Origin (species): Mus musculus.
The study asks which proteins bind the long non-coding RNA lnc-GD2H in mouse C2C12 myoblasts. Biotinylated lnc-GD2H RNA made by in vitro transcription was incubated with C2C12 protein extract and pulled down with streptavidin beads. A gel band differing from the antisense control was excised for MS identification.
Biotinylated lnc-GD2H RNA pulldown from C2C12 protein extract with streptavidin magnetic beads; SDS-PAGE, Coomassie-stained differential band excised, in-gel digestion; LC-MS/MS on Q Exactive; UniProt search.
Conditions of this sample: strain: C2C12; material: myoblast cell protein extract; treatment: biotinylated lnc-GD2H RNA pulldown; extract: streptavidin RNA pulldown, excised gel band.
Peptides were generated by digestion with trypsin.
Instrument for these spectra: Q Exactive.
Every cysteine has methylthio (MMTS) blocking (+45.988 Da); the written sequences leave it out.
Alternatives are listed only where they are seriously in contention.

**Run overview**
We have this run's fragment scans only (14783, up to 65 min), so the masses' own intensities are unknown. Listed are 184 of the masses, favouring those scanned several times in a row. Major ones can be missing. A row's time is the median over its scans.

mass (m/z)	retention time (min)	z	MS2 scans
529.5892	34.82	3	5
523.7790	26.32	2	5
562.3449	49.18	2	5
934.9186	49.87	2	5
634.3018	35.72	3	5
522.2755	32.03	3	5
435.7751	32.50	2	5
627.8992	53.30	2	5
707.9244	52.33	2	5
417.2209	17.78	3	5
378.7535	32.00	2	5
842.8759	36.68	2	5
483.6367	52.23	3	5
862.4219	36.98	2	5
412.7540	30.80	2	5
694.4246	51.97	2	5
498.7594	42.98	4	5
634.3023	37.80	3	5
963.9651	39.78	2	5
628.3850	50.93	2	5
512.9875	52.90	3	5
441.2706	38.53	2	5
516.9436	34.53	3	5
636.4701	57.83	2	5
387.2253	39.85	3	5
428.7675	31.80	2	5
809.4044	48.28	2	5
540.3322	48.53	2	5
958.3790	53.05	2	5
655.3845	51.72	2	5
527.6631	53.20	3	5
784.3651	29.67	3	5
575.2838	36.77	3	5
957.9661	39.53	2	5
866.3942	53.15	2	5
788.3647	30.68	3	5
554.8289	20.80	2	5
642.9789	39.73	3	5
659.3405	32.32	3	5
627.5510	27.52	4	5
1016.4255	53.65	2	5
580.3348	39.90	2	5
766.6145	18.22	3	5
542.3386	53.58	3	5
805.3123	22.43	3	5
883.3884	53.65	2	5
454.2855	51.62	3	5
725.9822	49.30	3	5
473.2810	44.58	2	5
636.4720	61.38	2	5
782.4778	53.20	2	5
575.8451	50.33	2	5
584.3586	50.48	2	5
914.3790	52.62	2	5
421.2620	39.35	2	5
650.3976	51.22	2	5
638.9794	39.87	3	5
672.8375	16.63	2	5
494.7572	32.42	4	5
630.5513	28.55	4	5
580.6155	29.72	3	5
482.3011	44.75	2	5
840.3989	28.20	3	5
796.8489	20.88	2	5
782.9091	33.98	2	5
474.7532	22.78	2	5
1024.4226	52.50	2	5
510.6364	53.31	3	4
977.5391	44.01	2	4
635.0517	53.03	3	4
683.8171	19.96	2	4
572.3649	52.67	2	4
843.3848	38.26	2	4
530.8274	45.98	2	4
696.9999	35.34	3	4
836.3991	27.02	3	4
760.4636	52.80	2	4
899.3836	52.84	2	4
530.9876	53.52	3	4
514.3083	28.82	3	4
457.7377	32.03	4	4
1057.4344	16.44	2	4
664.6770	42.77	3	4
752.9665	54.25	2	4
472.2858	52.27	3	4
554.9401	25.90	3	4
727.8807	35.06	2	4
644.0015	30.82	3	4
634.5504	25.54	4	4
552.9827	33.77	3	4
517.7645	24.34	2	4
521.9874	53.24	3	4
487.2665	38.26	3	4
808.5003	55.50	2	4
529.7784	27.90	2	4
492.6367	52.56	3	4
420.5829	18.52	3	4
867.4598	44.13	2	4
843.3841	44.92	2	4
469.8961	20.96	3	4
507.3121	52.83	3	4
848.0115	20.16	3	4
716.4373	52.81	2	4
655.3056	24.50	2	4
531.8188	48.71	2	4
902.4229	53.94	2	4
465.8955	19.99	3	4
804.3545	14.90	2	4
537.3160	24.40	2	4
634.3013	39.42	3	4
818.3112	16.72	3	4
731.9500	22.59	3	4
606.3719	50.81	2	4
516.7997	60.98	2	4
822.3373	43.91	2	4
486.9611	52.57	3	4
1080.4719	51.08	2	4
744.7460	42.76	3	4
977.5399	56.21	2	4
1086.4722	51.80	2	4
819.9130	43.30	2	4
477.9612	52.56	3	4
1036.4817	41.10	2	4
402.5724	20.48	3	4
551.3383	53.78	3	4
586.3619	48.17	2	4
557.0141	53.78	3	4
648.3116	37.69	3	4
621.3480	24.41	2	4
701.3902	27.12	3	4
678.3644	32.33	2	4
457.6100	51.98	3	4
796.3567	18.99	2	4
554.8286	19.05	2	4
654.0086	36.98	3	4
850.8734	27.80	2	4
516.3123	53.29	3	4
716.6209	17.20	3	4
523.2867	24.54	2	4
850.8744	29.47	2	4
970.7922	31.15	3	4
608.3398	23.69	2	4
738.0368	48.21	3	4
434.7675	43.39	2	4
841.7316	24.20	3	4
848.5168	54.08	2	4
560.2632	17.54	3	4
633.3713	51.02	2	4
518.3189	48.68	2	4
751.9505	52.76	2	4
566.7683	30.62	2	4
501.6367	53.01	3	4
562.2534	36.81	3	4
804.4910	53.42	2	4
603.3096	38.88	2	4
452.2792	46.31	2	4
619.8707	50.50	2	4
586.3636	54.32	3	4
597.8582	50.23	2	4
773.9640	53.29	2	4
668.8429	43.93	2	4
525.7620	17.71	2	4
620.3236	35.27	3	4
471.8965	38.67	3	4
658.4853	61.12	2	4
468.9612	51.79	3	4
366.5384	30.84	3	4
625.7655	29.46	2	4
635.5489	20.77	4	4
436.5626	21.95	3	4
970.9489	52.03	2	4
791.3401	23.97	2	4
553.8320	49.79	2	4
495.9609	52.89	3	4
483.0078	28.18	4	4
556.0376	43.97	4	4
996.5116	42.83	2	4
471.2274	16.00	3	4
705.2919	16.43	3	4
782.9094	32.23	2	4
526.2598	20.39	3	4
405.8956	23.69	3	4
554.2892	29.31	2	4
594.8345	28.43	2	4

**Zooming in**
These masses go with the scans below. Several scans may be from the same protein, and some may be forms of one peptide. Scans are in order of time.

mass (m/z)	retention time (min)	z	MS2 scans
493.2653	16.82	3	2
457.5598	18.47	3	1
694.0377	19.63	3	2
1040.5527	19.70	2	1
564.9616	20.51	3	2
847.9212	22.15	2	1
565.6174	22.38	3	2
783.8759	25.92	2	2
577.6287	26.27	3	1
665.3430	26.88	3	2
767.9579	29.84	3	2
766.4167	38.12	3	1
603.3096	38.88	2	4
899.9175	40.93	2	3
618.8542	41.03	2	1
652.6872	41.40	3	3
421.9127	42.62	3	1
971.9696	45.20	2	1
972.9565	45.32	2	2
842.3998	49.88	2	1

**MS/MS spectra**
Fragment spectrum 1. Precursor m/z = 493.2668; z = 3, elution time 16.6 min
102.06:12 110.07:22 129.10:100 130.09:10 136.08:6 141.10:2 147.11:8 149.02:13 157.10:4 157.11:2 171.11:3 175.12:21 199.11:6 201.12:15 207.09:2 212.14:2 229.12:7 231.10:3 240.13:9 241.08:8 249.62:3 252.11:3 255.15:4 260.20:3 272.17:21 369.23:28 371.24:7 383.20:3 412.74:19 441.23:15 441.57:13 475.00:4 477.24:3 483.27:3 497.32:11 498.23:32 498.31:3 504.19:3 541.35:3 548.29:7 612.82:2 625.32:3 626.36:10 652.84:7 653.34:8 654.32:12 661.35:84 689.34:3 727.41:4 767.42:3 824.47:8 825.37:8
Fragment annotation: 129.10 a2, 661.35 y11(2+), 498.23 int. PERD, 369.23 y3, 272.17 y2, 175.12 y1, 412.74 y7(2+), 654.32 b6, 102.06 Imm-E, 497.32 y4, 626.36 y5, 824.47 y7, 653.34 y11-NH3(2+) iso1, 548.29 y9(2+), 652.84 y11-NH3(2+), 199.11 int. PT, 255.15 y2-NH3, 157.10 b2, 727.41 y6, 231.10 int. TE, 171.11 int. PT-CO, 383.20 b4, 612.82 y10(2+), 157.11 y1-H2O
ID: GVPERDPTEKPPR - almost certain, 99%
Source protein: Cytoplasmic 60S subunit biogenesis factor ZNF622 (Znf622, Q91VY9)

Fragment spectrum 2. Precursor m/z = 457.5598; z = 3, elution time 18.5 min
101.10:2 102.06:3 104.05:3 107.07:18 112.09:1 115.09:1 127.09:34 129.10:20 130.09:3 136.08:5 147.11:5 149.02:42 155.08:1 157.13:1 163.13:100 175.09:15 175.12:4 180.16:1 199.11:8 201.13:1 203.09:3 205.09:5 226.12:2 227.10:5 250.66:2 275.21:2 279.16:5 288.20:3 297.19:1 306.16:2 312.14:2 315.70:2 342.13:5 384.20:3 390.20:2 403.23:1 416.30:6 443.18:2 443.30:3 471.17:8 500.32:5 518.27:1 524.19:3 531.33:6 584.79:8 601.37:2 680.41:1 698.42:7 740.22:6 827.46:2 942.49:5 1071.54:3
Fragment annotation: 129.10 y1-H2O, 175.09 a2, 584.79 y11(2+), 698.42 y7, 147.11 y1, 500.32 y5, 942.49 y9, 104.05 Imm-M, 130.09 y1-NH3, 443.30 y4, 102.06 Imm-E, 203.09 b2, 1071.54 y10, 275.21 y2, 390.20 y11(3+), 601.37 y6, 250.66 y5(2+), 827.46 y8, 680.41 y7-H2O
ID: AMPEDEPTGPAKK - almost certain, 99%
Source protein: Probable ATP-dependent RNA helicase DDX27 (Ddx27, Q921N6)

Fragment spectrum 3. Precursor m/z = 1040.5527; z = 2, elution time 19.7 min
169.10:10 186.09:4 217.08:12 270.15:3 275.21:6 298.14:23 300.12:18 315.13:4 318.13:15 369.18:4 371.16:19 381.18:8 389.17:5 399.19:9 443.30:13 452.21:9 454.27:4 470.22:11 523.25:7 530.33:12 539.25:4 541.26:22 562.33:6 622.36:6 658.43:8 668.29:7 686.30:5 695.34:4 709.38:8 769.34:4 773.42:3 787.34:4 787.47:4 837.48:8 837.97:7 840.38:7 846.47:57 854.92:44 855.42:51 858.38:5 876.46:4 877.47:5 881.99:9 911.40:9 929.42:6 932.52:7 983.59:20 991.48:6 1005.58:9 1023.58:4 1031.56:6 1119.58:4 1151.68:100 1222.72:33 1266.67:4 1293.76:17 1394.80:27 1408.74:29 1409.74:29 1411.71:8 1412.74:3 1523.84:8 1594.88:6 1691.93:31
Fragment annotation: 1151.68 y11, 846.47 y17(2+), 1222.72 y12, 1691.93 y17, 1394.80 y14, 298.14 int. PAE, 541.26 int. PAETAA, 983.59 y9, 371.16 b4-H2O, 300.12 b3-H2O, 1293.76 y13, 318.13 b3, 443.30 y4, 217.08 b2, 530.33 y5, 470.22 int. PAETA, 169.10 int. AP, 911.40 b10-H2O, 881.99 y18(2+), 399.19 int. ETAP, 1523.84 y15, 658.43 y6, 840.38 b9-H2O, 837.97 y17-NH3(2+), 932.52 y19(2+), 668.29 b7-H2O, 929.42 b10, 1594.88 y16, 275.21 y2, 622.36 int. PAPVEK, 858.38 b9, 389.17 b4, 686.30 b7, 769.34 b8-H2O, 454.27 int. PVEK, 787.47 y7, 787.34 b8, 369.18 int. APAE, 539.25 b6-H2O, 270.15 int. TAP
ID: SETAPAETAAPAPVEKSPAKK - almost certain, 99%
Source protein: Histone H1.5 (H1-5, P43276)

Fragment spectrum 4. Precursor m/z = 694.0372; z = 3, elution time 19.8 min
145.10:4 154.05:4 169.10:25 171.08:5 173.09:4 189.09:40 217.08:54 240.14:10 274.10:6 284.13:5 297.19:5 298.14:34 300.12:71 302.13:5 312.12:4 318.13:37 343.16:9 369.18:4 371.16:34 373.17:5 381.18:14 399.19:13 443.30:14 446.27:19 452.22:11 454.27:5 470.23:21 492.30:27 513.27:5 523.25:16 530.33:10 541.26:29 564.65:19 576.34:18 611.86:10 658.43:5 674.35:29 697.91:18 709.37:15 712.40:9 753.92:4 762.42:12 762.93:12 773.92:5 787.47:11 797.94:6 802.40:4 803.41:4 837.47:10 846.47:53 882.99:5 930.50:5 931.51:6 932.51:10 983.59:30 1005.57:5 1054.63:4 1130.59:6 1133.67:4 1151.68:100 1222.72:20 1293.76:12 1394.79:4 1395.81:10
The same neutral mass as scan 3, at another charge and at about the same time. Recurring here: that scan's y7, y9, y11, y12, y13, y14, y17(2+) and y19(2+).
Fragment annotation: 1151.68 y11, 300.12 b3-H2O, 217.08 b2, 846.47 y17(2+), 189.09 a2, 318.13 b3, 371.16 b4-H2O, 298.14 int. PAE, 983.59 y9, 541.26 int. PAETAA, 492.30 y9(2+), 169.10 int. AP, 470.23 int. PAETA, 1222.72 y12, 697.91 y14(2+), 576.34 y11(2+), 443.30 y4, 399.19 int. ETAP, 762.42 y15(2+), 1293.76 y13, 787.47 y7, 932.51 y19(2+), 837.47 y17-H2O(2+), 530.33 y5, 240.14 int. APA, 611.86 y12(2+), 797.94 y16(2+), 658.43 y6, 284.13 int. ETA-H2O, 302.13 int. ETA, 454.27 int. PVEK, 373.17 int. AETA, 297.19 int. PAK, 1133.67 y11-H2O, 369.18 int. APAE, 1054.63 y10, 1394.79 y14, 173.09 int. TA, 145.10 int. TA-CO
ID: SETAPAETAAPAPVEKSPAKK - almost certain, 99%
Source protein: Histone H1.5 (H1-5, P43276)

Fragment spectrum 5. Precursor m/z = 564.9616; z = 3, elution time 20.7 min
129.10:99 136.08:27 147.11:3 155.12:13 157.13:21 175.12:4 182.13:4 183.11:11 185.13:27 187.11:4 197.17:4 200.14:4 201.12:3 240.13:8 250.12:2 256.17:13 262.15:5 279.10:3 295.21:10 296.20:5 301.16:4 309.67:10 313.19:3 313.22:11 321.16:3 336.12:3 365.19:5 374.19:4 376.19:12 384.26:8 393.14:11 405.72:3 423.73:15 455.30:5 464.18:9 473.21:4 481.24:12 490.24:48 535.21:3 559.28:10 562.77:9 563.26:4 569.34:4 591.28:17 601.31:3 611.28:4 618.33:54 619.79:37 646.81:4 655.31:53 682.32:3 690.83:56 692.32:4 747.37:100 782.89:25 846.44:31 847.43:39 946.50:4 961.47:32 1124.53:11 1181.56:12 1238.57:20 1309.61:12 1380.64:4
Fragment annotation: 747.37 y6, 690.83 y13(2+), 618.33 y5, 655.31 y12(2+), 490.24 y4, 847.43 b9, 619.79 y11(2+), 961.47 y8, 846.44 y7, 185.13 int. AL, 136.08 Imm-Y, 782.89 y15(2+), 157.13 int. AL-CO, 1238.57 y11, 591.28 y10(2+), 423.73 y7(2+), 256.17 int. ALA, 376.19 y3, 1309.61 y12, 1181.56 y10, 481.24 y8(2+), 393.14 int. GGYD, 183.11 b2-NH3, 1124.53 y9, 313.22 b3, 309.67 y5(2+), 295.21 b3-H2O, 559.28 parent-NH3(3+), 562.77 y9(2+), 384.26 b4, 296.20 b3-NH3, 262.15 y2, 365.19 y6-H2O(2+), 455.30 b5, 175.12 y1, 473.21 y4-NH3, 569.34 b7, 200.14 b2, 946.50 b10, 1380.64 y13, 611.28 y11-NH3(2+), 182.13 b2-H2O, 301.16 y5-NH3(2+), 374.19 y6(2+), 682.32 y13-NH3(2+), 313.19 int. LAAG, 601.31 y5-NH3, 279.10 int. YD, 336.12 int. GYD
ID: KALAAGGYDVEKNNSR - almost certain, 99%
Source protein: Histone H1.5 (H1-5, P43276)

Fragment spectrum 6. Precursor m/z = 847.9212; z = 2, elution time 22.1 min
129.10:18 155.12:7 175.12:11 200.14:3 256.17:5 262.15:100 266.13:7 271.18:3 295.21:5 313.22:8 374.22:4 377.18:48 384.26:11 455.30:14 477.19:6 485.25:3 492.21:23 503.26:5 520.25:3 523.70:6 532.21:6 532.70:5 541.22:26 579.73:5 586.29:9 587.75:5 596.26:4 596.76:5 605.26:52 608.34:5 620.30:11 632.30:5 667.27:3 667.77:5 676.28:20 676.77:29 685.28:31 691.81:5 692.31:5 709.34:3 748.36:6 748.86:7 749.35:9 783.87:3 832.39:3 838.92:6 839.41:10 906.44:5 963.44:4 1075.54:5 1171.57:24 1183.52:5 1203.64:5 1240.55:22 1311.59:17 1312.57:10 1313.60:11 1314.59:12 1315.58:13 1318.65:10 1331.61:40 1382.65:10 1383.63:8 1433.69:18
Against scan 5, this peptide measures about 1.96 Da heavier. The peaks in common include that scan's b2, b3, b4, b5, y1 and y2. Shifted by that mass: scan 5's y4 to 492.21, y5 to 620.30, y6 to 749.35, y8 to 963.44, y10 to 1183.52.
Fragment annotation: 262.15 y2, 377.18 y3, 492.21 y4, 1240.55 y11, 1433.69 b14, 1311.59 y12, 455.30 b5, 620.30 y5, 175.12 y1, 384.26 b4, 1318.65 b13, 839.41 parent-NH3(2+), 749.35 y6, 313.22 b3, 748.86 y14(2+) iso1, 748.36 y14(2+), 838.92 parent-H2O(2+), 1075.54 b11, 692.31 y13(2+) iso1, 295.21 b3-H2O, 691.81 y13(2+), 1203.64 b12, 1183.52 y10, 256.17 int. ALA, 963.44 y8, 783.87 y15(2+), 200.14 b2
ID: KALAAGGYDVEKN[Deamidated]N[Deamidated]SR - almost certain, 99%
Source protein: Histone H1.5 (H1-5, P43276)

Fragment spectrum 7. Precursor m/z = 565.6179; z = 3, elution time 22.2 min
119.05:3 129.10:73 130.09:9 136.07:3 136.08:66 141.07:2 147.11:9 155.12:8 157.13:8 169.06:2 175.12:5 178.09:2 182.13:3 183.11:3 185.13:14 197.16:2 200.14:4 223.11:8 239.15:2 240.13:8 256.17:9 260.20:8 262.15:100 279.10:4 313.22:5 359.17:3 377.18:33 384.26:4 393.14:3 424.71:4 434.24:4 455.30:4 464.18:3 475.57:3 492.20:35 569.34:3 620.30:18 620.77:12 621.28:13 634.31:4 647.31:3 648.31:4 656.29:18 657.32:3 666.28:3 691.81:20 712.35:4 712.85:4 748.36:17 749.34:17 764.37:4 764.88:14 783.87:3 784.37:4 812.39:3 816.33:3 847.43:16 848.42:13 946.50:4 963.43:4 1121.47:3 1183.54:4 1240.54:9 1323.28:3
Same neutral mass as scan 6, at another charge and at about the same time. The peaks in common include scan 6's y5, y6, y8, y10, y11, y13(2+), y14(2+) and y15(2+).
Fragment annotation: 262.15 y2, 136.08 Imm-Y, 492.20 y4, 377.18 y3, 691.81 y13(2+), 656.29 y12(2+), 620.30 y5, 749.34 y6, 748.36 y14(2+), 847.43 b9, 185.13 int. AL, 848.42 y7, 620.77 y11(2+), 256.17 int. ALA, 1240.54 y11, 157.13 int. AL-CO, 175.12 y1, 313.22 b3, 424.71 y7(2+), 963.43 y8, 455.30 b5, 784.37 y15(2+) iso1, 384.26 b4, 1183.54 y10, 946.50 b10, 200.14 b2, 279.10 int. YD, 783.87 y15(2+), 182.13 b2-H2O, 569.34 b7, 359.17 y3-H2O, 183.11 b2-NH3, 393.14 int. GGYD
ID: KALAAGGYDVEKN[Deamidated]N[Deamidated]SR - almost certain, 99%
Source protein: Histone H1.5 (H1-5, P43276)

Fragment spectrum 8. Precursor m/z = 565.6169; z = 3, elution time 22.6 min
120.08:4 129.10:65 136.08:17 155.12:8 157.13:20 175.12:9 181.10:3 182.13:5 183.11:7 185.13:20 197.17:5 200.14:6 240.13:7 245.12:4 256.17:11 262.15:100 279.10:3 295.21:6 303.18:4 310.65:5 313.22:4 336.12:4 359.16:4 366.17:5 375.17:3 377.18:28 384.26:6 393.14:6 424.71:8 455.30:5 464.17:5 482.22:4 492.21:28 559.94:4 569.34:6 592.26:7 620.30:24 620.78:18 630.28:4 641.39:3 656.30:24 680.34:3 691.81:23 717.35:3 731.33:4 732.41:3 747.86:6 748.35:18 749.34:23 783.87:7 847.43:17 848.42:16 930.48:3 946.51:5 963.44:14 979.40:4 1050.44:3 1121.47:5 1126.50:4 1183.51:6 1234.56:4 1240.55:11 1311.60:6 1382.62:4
Same neutral mass as scan 6, in a different charge state and at about the same time. Recurring here: that scan's y6, y8, y10, y11, y12, y13(2+), y14(2+) and y15(2+).
Fragment annotation: 262.15 y2, 377.18 y3, 492.21 y4, 656.30 y12(2+), 620.30 y5, 691.81 y13(2+), 749.34 y6, 185.13 int. AL, 157.13 int. AL-CO, 620.78 y11(2+), 748.35 y14(2+), 136.08 Imm-Y, 847.43 b9, 848.42 y7, 963.44 y8, 1240.55 y11, 256.17 int. ALA, 175.12 y1, 424.71 y7(2+), 783.87 y15(2+), 592.26 y10(2+), 183.11 b2-NH3, 384.26 b4, 1311.60 y12, 200.14 b2, 295.21 b3-H2O, 393.14 int. GGYD, 569.34 b7, 1183.51 y10, 182.13 b2-H2O, 455.30 b5, 946.51 b10, 366.17 y6-H2O(2+), 310.65 y5(2+), 1382.62 y13, 336.12 int. GYD, 313.22 b3, 731.33 y6-H2O, 559.94 parent-NH3(3+), 245.12 y2-NH3, 482.22 y8(2+), 359.16 y3-H2O, 1126.50 y9, 279.10 int. YD, 732.41 b8, 375.17 y6(2+), 717.35 b14(2+)
ID: KALAAGGYDVEKN[Deamidated]N[Deamidated]SR - almost certain, 99%
Source protein: Histone H1.5 (H1-5, P43276)

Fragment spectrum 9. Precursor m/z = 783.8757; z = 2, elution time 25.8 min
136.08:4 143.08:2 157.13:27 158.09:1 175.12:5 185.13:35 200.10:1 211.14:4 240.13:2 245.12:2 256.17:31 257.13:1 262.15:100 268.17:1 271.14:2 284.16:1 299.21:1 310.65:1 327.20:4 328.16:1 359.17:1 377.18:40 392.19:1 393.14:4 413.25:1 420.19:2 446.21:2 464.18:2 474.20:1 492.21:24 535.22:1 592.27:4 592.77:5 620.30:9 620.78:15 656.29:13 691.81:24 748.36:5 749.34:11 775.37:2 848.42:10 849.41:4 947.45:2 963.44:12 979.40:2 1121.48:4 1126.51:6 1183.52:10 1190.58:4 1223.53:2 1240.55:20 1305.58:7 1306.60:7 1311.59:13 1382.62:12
Relative to scan 6, the neutral mass is about 128.09 Da lighter. The peaks in common include scan 6's y5, y6, y8, y10, y11, y12, y13(2+) and y14(2+). Shifted by that mass: scan 6's b3 to 185.13 (b2 here), b4 to 256.17 (b3 here), b5 to 327.20 (b4 here), b11 to 947.45 (b10 here), b13 to 1190.58 (b12 here).
Fragment annotation: 262.15 y2, 377.18 y3, 185.13 b2, 256.17 b3, 157.13 a2, 691.81 y13(2+), 492.21 y4, 1240.55 y11, 620.78 y11(2+), 656.29 y12(2+), 1311.59 y12, 963.44 y8, 1382.62 y13, 749.34 y6, 848.42 y7, 1183.52 y10, 620.30 y5, 1126.51 y9, 175.12 y1, 592.77 y10(2+) iso1, 748.36 y14(2+), 393.14 int. GGYD, 1190.58 b12, 327.20 b4, 136.08 Imm-Y, 592.27 y10(2+), 245.12 y2-NH3, 143.08 int. AA, 775.37 parent-NH3(2+), 1223.53 y11-NH3, 947.45 b10, 359.17 y3-H2O, 158.09 y1-NH3, 257.13 int. AAGG, 299.21 a4, 200.10 int. AAG
ID: ALAAGGYDVEKN[Deamidated]N[Deamidated]SR - almost certain, 99%
Source protein: Histone H1.5 (H1-5, P43276)

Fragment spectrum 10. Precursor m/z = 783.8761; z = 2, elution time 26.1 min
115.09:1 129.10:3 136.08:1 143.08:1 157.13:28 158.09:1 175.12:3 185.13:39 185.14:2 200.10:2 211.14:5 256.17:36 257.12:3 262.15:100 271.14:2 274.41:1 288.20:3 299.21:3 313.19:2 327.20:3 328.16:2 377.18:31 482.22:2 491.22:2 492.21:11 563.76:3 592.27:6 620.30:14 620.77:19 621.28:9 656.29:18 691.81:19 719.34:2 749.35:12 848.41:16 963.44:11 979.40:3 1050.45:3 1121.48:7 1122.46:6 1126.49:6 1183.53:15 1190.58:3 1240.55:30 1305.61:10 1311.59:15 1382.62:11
Same precursor as scan 9 and at about the same time. Shared peaks include scan 9's y10, y10(2+), y11, y11(2+), y12, y12(2+), y13 and y13(2+).
Fragment annotation: 262.15 y2, 185.13 b2, 256.17 b3, 377.18 y3, 1240.55 y11, 157.13 a2, 691.81 y13(2+), 620.77 y11(2+), 656.29 y12(2+), 848.41 y7, 1311.59 y12, 1183.53 y10, 620.30 y5, 749.35 y6, 492.21 y4, 963.44 y8, 1382.62 y13, 1305.61 b13, 592.27 y10(2+), 1126.49 y9, 327.20 b4, 175.12 y1, 257.12 int. AAGG, 563.76 y9(2+), 299.21 a4, 1190.58 b12, 719.34 b8, 482.22 y8(2+), 200.10 int. AAG, 313.19 int. LAAG, 136.08 Imm-Y, 115.09 int. AA-CO, 158.09 y1-NH3, 143.08 int. AA
ID: ALAAGGYDVEKN[Deamidated]N[Deamidated]SR - almost certain, 99%
Source protein: Histone H1.5 (H1-5, P43276)

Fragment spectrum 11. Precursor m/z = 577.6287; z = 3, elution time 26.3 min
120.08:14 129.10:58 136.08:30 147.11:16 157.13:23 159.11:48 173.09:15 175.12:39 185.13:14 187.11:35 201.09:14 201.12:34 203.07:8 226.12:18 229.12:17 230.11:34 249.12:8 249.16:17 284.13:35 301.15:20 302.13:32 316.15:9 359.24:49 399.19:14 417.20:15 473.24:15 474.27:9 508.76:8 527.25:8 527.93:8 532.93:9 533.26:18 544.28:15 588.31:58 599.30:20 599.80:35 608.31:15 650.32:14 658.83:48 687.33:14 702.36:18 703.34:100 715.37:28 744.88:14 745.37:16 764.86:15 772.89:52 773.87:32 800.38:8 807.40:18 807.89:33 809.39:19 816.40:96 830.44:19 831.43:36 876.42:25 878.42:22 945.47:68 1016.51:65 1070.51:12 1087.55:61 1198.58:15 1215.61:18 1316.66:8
Fragment annotation: 816.40 y13(2+), 772.89 y12(2+), 658.83 y10(2+), 159.11 a2, 175.12 y1, 284.13 b3-H2O, 187.11 b2, 807.89 y13-NH3(2+), 302.13 b3, 715.37 y11(2+), 807.40 y13-H2O(2+), 650.32 y10-NH3(2+), 316.15 int. SDI, 1316.66 y10
ID: VSDIQKHQETICKR - highly likely, 90%
Source protein: Predicted gene 8777 (Gm8777, A0ABA7IXB5)

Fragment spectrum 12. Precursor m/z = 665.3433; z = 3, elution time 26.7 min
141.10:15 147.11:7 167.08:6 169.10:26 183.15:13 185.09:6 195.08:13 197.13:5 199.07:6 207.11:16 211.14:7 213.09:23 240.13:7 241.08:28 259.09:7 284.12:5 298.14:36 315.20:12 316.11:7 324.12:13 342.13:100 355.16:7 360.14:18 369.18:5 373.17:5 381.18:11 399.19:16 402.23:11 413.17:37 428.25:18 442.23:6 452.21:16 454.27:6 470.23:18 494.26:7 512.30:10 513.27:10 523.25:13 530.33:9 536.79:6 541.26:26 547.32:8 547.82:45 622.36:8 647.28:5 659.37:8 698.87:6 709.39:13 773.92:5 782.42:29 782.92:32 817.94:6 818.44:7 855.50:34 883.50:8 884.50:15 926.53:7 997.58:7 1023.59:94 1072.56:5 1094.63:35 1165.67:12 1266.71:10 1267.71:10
Fragment annotation: 342.13 b3-H2O, 1023.59 y10, 413.17 b4-H2O, 298.14 int. PAE, 1094.63 y11, 855.50 y8, 782.92 y16(2+) iso1, 782.42 y16(2+), 241.08 b2-H2O, 169.10 int. AP, 470.23 int. PAETA, 360.14 b3, 428.25 y8(2+), 399.19 int. ETAP, 141.10 int. AP-CO, 315.20 y3, 1165.67 y12, 402.23 y4, 1267.71 y13 iso1, 512.30 y10(2+), 1266.71 y13, 530.33 y5, 659.37 y6, 622.36 int. PAPVEK, 926.53 y9, 147.11 y1, 240.13 int. APA, 259.09 b2, 818.44 y17(2+) iso1, 494.26 int. PAPVE, 185.09 int. SP, 442.23 int. EKSP, 454.27 int. PVEK, 817.94 y17(2+), 167.08 int. SP-H2O, 369.18 int. APAE, 197.13 int. PV, 373.17 int. AETA
ID: [Acetyl]-SETAPAETAAPAPVEKSPAK - almost certain, 99%
Source protein: Histone H1.5 (H1-5, P43276)

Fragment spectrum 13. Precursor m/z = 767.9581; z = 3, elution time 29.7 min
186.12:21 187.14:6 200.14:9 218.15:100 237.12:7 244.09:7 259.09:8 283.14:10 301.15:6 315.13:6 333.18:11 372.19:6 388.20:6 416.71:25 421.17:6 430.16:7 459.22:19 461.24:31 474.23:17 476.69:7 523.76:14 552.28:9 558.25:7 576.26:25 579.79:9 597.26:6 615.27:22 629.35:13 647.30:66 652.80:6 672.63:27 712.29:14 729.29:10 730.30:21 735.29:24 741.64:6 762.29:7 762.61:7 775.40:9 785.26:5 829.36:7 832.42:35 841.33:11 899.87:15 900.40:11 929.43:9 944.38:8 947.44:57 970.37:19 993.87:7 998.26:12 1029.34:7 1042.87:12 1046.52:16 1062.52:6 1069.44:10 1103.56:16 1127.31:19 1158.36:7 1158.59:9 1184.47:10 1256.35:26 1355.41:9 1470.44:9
Fragment annotation: nothing assigned
ID: none found

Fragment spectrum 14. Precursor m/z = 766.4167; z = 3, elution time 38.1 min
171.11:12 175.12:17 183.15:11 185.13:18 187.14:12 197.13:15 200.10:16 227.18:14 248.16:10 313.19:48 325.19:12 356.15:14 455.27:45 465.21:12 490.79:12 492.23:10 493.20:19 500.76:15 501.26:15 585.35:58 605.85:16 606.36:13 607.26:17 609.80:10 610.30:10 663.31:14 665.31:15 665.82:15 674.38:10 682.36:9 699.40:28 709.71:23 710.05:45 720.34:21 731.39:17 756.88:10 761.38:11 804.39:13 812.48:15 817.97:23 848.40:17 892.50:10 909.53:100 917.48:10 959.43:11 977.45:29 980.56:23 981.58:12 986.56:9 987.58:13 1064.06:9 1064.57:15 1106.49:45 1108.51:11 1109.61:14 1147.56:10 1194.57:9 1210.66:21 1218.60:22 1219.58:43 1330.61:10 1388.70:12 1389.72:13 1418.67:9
Fragment annotation: 909.53 y8, 585.35 y5, 455.27 y8(2+), 710.05 y19(3+) iso1, 699.40 y6, 817.97 y15(2+), 980.56 y9, 709.71 y19(3+), 1210.66 y11, 493.20 int. PEEH, 175.12 y1, 1064.57 y19(2+) iso1, 812.48 y7, 1109.61 y10, 663.31 b6, 356.15 int. PEE, 325.19 int. PLN, 490.79 y9(2+), 1388.70 b13, 465.21 int. EHPT, 171.11 b2, 892.50 y8-NH3, 682.36 y6-NH3, 1064.06 y19(2+)
ID: VAPEEHPTLLTEAPLNPKANR - almost certain, 99%
Source protein: Actin, aortic smooth muscle (Acta2, P62737) (or a close relative)

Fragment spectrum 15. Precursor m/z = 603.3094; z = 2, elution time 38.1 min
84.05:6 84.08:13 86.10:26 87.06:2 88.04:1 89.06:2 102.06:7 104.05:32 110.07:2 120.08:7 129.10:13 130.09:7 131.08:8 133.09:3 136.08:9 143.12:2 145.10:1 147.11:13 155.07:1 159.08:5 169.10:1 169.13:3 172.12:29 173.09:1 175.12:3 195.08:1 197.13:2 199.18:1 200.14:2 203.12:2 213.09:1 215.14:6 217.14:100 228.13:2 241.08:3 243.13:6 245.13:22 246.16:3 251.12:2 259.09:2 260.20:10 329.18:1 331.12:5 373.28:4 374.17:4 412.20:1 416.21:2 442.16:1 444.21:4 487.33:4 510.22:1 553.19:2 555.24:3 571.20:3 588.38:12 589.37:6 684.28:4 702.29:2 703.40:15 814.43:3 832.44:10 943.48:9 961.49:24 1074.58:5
Fragment annotation: 217.14 a2, 104.05 Imm-M, 86.10 Imm-L/I, 961.49 y8, 245.13 b2, 84.08 Imm-K-NH3, 147.11 y1, 129.10 y1-H2O, 260.20 y2, 832.44 y7, 943.48 y8-H2O, 102.06 Imm-E, 130.09 y1-NH3, 215.14 int. IE-CO, 243.13 int. IE, 84.05 Imm-E-H2O, 1074.58 y9, 444.21 int. DLQS, 374.17 b3, 814.43 y7-H2O, 88.04 Imm-D, 329.18 int. LQS
ID: MIEDLQSELK - more likely than not, 80%
Source protein: Structural maintenance of chromosomes protein 5 (Smc5, Q8CG46), if the peptide is right

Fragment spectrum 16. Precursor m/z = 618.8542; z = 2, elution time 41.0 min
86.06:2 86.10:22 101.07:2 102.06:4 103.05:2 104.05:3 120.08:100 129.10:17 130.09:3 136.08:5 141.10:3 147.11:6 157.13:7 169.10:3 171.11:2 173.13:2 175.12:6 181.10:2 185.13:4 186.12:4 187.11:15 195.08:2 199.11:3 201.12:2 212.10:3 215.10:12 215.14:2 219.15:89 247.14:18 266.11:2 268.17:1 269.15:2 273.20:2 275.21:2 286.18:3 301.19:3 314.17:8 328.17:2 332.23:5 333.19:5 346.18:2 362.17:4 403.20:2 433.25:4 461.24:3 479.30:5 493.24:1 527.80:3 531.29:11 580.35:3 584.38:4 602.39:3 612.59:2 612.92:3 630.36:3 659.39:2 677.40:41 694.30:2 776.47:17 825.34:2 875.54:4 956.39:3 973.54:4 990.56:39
Fragment annotation: 120.08 Imm-F, 219.15 a2, 677.40 y6, 990.56 y9, 247.14 b2, 776.47 y7, 129.10 y1-H2O, 187.11 int. VN[Deamidated]-CO, 215.10 int. VN[Deamidated], 531.29 int. PTFGK, 314.17 int. VN[Deamidated]V, 147.11 y1, 333.19 int. FGK, 479.30 y4, 332.23 y3, 875.54 y8, 186.12 int. GK, 433.25 a4, 362.17 b3, 973.54 y9-NH3, 461.24 b4, 130.09 y1-NH3, 199.11 int. PT, 580.35 y5, 171.11 int. PT-CO, 328.17 int. PTF-H2O, 181.10 int. PT-H2O, 659.39 y6-H2O, 403.20 int. PTFG, 275.21 y2, 346.18 int. PTF
ID: FVN[Deamidated]VVPTFGKK - almost certain, 99%
Source protein: Ubiquitin-like FUBI-ribosomal protein eS30 fusion protein (Fau, P62862)

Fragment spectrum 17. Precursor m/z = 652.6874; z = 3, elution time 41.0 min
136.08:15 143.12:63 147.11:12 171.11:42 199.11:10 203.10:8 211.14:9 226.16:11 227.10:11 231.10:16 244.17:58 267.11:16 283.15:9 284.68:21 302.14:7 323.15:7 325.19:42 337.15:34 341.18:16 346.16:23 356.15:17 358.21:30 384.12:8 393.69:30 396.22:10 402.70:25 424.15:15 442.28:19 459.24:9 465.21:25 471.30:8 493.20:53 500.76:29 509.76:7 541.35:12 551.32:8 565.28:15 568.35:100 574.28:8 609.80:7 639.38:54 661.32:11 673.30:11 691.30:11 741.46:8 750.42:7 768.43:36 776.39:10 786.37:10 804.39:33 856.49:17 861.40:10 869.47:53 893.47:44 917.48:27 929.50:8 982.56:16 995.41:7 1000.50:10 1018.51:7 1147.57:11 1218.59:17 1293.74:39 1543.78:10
Relative to scan 14, this peptide measures about 341.19 Da lighter. Shared peaks include scan 14's b2. Shifted by that mass, divided by the ion's charge: that scan's y5 to 244.17 (y2 here), y6 to 358.21 (y3 here), y7 to 471.30 (y4 here), y8 to 568.35 (y5 here), y8(2+) to 284.68 (y5(2+) here).
Fragment annotation: 568.35 y5, 143.12 a2, 244.17 y2, 639.38 y6, 493.20 int. PEEH, 869.47 y8, 893.47 y16(2+), 171.11 b2, 325.19 int. PLN, 1293.74 y12, 768.43 y7, 358.21 y3, 465.21 int. EHPT, 284.68 y5(2+), 356.15 int. PEE, 341.18 y3-NH3, 231.10 int. TE, 267.11 int. EH, 982.56 y9, 147.11 y1, 226.16 y2-H2O, 227.10 int. PE, 199.11 int. PT, 396.22 int. APLN, 211.14 int. PL, 551.32 y5-NH3, 471.30 y4, 203.10 int. TE-CO, 750.42 y7-H2O, 302.14 int. TEA, 323.15 b6-H2O(2+)
ID: VAPEEHPTLLTEAPLNPK - almost certain, 99%
Source protein: Actin, aortic smooth muscle (Acta2, P62737) (or a close relative)

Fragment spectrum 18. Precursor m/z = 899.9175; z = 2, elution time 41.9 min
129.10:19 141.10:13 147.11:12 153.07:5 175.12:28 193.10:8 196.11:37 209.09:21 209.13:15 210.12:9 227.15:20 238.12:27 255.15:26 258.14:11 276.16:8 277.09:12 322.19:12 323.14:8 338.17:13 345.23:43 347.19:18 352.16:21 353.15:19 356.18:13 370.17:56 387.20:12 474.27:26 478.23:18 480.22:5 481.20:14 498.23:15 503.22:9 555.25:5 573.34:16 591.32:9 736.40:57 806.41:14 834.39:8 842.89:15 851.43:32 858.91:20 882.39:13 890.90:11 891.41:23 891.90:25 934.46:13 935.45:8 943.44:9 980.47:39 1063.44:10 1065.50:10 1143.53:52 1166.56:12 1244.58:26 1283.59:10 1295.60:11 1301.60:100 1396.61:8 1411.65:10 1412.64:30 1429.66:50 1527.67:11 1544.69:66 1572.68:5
Fragment annotation: nothing assigned
ID: none found

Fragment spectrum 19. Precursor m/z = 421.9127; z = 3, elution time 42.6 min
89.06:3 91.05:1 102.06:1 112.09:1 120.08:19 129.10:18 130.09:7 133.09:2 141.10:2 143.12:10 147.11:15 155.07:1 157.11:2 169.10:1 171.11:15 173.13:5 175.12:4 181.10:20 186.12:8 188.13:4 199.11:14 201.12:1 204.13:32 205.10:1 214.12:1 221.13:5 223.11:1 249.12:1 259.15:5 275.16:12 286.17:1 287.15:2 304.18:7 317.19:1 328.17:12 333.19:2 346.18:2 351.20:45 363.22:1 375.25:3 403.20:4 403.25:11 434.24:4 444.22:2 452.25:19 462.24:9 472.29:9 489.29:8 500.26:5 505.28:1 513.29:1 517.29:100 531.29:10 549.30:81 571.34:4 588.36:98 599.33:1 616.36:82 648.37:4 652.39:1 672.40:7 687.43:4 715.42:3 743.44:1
Fragment annotation: 517.29 b4, 588.36 a5, 616.36 b5, 549.30 y5, 351.20 y3, 204.13 y2, 181.10 int. PT-H2O, 120.08 Imm-F, 452.25 y4, 129.10 y1-H2O, 171.11 int. PT-CO, 147.11 y1, 199.11 int. PT, 275.16 y5(2+), 328.17 int. PTF-H2O, 403.25 b3, 531.29 y5-H2O, 489.29 a4, 186.12 y2-H2O, 130.09 y1-NH3, 304.18 b2, 500.26 b4-NH3, 221.13 int. TF-CO, 259.15 b4(2+), 403.20 int. PTFG, 687.43 a6, 434.24 y4-H2O, 648.37 y6, 715.42 b6, 375.25 a3, 287.15 b2-NH3, 333.19 y3-H2O, 346.18 int. PTF, 249.12 int. TF, 599.33 b5-NH3, 214.12 int. VN, 205.10 int. FG, 112.09 Imm-R-NH3
ID: RFVNVVPTFGK - almost certain, 99%
Source protein: Ubiquitin-like FUBI-ribosomal protein eS30 fusion protein (Fau, P62862)

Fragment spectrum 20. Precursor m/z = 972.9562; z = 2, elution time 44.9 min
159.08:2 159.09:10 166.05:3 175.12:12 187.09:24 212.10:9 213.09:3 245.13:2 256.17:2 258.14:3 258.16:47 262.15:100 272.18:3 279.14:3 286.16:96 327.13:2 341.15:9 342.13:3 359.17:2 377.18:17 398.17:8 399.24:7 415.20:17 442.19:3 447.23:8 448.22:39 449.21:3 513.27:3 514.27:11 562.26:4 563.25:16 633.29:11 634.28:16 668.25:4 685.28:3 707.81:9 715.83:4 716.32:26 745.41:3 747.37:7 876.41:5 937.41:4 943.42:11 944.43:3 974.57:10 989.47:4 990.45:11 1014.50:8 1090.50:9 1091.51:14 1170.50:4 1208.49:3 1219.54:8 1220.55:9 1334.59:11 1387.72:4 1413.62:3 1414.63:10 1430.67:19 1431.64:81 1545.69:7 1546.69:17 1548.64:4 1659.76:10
Fragment annotation: 262.15 y2, 286.16 b2, 1431.64 y13, 258.16 a2, 448.22 y4, 716.32 y13(2+), 377.18 y3, 1546.69 y14, 415.20 int. WLD, 563.25 y5, 634.28 y6, 1091.51 y10, 175.12 y1, 1334.59 y12, 514.27 b4, 990.45 y9, 1659.76 y15, 1414.63 y13-NH3, 159.09 Imm-W, 1220.55 y11, 212.10 int. PN, 707.81 y13-NH3(2+), 341.15 int. PNE, 399.24 b3, 747.37 y7, 876.41 y8, 1413.62 y13-H2O, 213.09 int. DP, 442.19 int. PNET, 245.13 y2-NH3, 327.13 int. DPN, 359.17 y3-H2O
ID: VWLDPNETNEIAN[Deamidated]AN[Deamidated]SR - almost certain, 99%
Source protein: Large ribosomal subunit protein eL19 (Rpl19, P84099)

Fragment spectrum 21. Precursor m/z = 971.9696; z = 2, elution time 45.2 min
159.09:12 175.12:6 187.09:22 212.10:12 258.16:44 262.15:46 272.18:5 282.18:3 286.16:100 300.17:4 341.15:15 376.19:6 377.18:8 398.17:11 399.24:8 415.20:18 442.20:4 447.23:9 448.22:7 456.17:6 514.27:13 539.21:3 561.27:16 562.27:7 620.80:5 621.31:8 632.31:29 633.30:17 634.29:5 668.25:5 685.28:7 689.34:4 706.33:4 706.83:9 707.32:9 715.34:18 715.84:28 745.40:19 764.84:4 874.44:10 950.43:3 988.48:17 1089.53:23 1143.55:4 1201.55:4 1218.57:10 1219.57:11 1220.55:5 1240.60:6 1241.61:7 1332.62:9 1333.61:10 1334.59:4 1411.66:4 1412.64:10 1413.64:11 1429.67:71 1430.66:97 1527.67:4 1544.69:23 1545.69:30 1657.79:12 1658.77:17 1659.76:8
Relative to scan 20, the neutral mass is about 1.97 Da lighter. Shared peaks include that scan's b2, b3, b4, y1 and y2. Shifted by that mass: scan 20's y5 to 561.27, y6 to 632.31, y7 to 745.40, y8 to 874.44, y9 to 988.48.
Fragment annotation: 286.16 b2, 1430.66 y13 iso1, 1429.67 y13, 262.15 y2, 258.16 a2, 1545.69 y14 iso1, 632.31 y6, 715.84 y13(2+) iso1, 1544.69 y14, 1089.53 y10, 745.40 y7, 715.34 y13(2+), 415.20 int. WLD, 988.48 y9, 561.27 y5, 341.15 int. PNE, 514.27 b4, 159.09 Imm-W, 212.10 int. PN, 1657.79 y15, 1413.64 y13-NH3 iso1, 1219.57 y11 iso1, 874.44 y8, 1412.64 y13-NH3, 1218.57 y11, 447.23 y4, 1332.62 y12, 707.32 y13-NH3(2+) iso1, 706.83 y13-NH3(2+), 399.24 b3, 685.28 int. PNETNE, 175.12 y1, 456.17 int. DPNE, 376.19 y3, 272.18 int. WL-CO, 442.20 int. PNET, 1411.66 y13-H2O, 300.17 int. WL, 1527.67 y14-NH3, 706.33 y13-H2O(2+), 1201.55 y11-NH3
ID: VWLDPNETNEIANANSR - almost certain, 99%
Source protein: Large ribosomal subunit protein eL19 (Rpl19, P84099)

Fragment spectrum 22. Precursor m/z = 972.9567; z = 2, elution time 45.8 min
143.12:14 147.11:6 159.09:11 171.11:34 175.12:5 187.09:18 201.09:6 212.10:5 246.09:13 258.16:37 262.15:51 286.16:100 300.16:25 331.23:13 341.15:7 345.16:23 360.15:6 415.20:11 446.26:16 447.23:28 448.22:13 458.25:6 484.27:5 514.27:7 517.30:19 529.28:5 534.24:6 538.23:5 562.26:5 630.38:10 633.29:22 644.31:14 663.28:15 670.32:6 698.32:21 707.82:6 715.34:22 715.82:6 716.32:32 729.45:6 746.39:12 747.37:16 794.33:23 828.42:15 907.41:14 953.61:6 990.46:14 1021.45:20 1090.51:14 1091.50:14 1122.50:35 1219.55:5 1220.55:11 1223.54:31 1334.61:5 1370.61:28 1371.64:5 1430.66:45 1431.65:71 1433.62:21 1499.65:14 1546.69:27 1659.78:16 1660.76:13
The same precursor as scan 20. A modification may sit on another residue here, which would move the fragments between the two sites. The peaks in common include that scan's y9, y10, y11, y12, y13, y13(2+), y14 and y15.
Fragment annotation: 286.16 b2, 1431.65 y13, 262.15 y2, 258.16 a2, 716.32 y13(2+), 1546.69 y14, 633.29 y6, 1659.78 y15, 1091.50 y10, 990.46 y9, 448.22 y4, 746.39 y7, 415.20 int. WLD, 1220.55 y11, 159.09 Imm-W, 341.15 int. PNE, 514.27 b4, 360.15 y3-NH3, 707.82 y13-NH3(2+), 175.12 y1, 1334.61 y12, 562.26 y5
ID: VWLDPNETN[Deamidated]EIANAN[Deamidated]SR - more likely than not, 80% / VWLDPNETN[Deamidated]EIAN[Deamidated]ANSR - less likely, 15%
Localization is not certain.
Source protein: Large ribosomal subunit protein eL19 (Rpl19, P84099)

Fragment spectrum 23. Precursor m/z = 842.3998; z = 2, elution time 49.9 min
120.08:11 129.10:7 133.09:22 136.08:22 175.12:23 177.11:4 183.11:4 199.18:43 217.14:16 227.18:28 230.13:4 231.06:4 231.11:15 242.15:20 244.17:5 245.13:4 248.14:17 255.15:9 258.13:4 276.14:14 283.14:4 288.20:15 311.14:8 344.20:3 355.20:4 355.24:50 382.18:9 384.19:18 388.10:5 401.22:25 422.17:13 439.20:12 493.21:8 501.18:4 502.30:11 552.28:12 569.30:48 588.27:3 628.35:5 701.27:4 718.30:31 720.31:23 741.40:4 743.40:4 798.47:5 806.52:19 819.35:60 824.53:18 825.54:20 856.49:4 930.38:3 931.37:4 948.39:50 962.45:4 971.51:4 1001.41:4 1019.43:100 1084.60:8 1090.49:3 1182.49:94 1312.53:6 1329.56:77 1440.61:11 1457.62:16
Fragment annotation: 1019.43 y9, 1182.49 y10, 1329.56 y11, 819.35 y7, 948.39 y8, 355.24 b3, 569.30 y5, 199.18 a2, 718.30 y6, 227.18 b2, 401.22 y3, 175.12 y1, 720.31 y12-H2O(2+), 136.08 Imm-Y, 242.15 int. LQ, 384.19 y3-NH3, 248.14 int. QF-CO, 1457.62 y12, 276.14 int. QF, 552.28 y5-NH3, 120.08 Imm-F, 502.30 b4, 382.18 int. FYA, 311.14 int. FY, 1312.53 y11-NH3, 283.14 int. FY-CO, 701.27 y6-NH3, 931.37 y8-NH3, 1001.41 y9-H2O, 930.38 y8-H2O
ID: LLQFYAETCPAPER - almost certain, 99%
Source protein: Unconventional myosin-Ic (Myo1c, Q9WTI7)

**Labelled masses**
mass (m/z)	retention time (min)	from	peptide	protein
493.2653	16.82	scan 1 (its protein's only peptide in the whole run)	GVPERDPTEKPPR	Znf622 (rests on one peptide)
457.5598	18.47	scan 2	AMPEDEPTGPAKK	Ddx27
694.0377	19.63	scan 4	SETAPAETAAPAPVEKSPAKK	H1-5
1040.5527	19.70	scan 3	SETAPAETAAPAPVEKSPAKK	H1-5
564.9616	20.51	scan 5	KALAAGGYDVEKNNSR	H1-5
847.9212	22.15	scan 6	KALAAGGYDVEKN[Deamidated]N[Deamidated]SR	H1-5
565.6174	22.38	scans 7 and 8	KALAAGGYDVEKN[Deamidated]N[Deamidated]SR	H1-5
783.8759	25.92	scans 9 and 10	ALAAGGYDVEKN[Deamidated]N[Deamidated]SR	H1-5
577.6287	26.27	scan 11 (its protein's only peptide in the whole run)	VSDIQKHQETICKR	Predicted gene 8777 (A0ABA7IXB5) (rests on one peptide)
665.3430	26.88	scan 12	[Acetyl]-SETAPAETAAPAPVEKSPAK	H1-5
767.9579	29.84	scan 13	unknown	-
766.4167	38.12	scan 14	VAPEEHPTLLTEAPLNPKANR	Acta2 (or a close relative)
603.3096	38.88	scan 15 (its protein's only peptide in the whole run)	MIEDLQSELK (uncertain)	Smc5, if the peptide is right (rests on one peptide)
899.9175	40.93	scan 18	unknown	-
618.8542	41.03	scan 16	FVN[Deamidated]VVPTFGKK	Fau
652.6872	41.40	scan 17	VAPEEHPTLLTEAPLNPK	Acta2 (or a close relative)
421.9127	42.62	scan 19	RFVNVVPTFGK	Fau
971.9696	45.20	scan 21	VWLDPNETNEIANANSR	Rpl19
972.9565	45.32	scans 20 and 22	VWLDPNETNEIAN[Deamidated]AN[Deamidated]SR	Rpl19
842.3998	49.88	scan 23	LLQFYAETCPAPER	Myo1c

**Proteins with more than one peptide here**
- Scans 3, 4, 5, 6, 7, 8, 9, 10 and 12: 4 peptides of Histone H1.5 (H1-5, P43276). These scans cover residues 2-22 and 64-79 of its 223 residues.
- Scans 14 and 17: 2 peptides of Actin, aortic smooth muscle (Acta2, P62737). These scans cover residues 98-118 of its 377 residues. Each could also come from a close relative.
- Scans 16 and 19: 2 peptides of Ubiquitin-like FUBI-ribosomal protein eS30 fusion protein (Fau, P62862). These scans cover residues 115-126 of its 133 residues.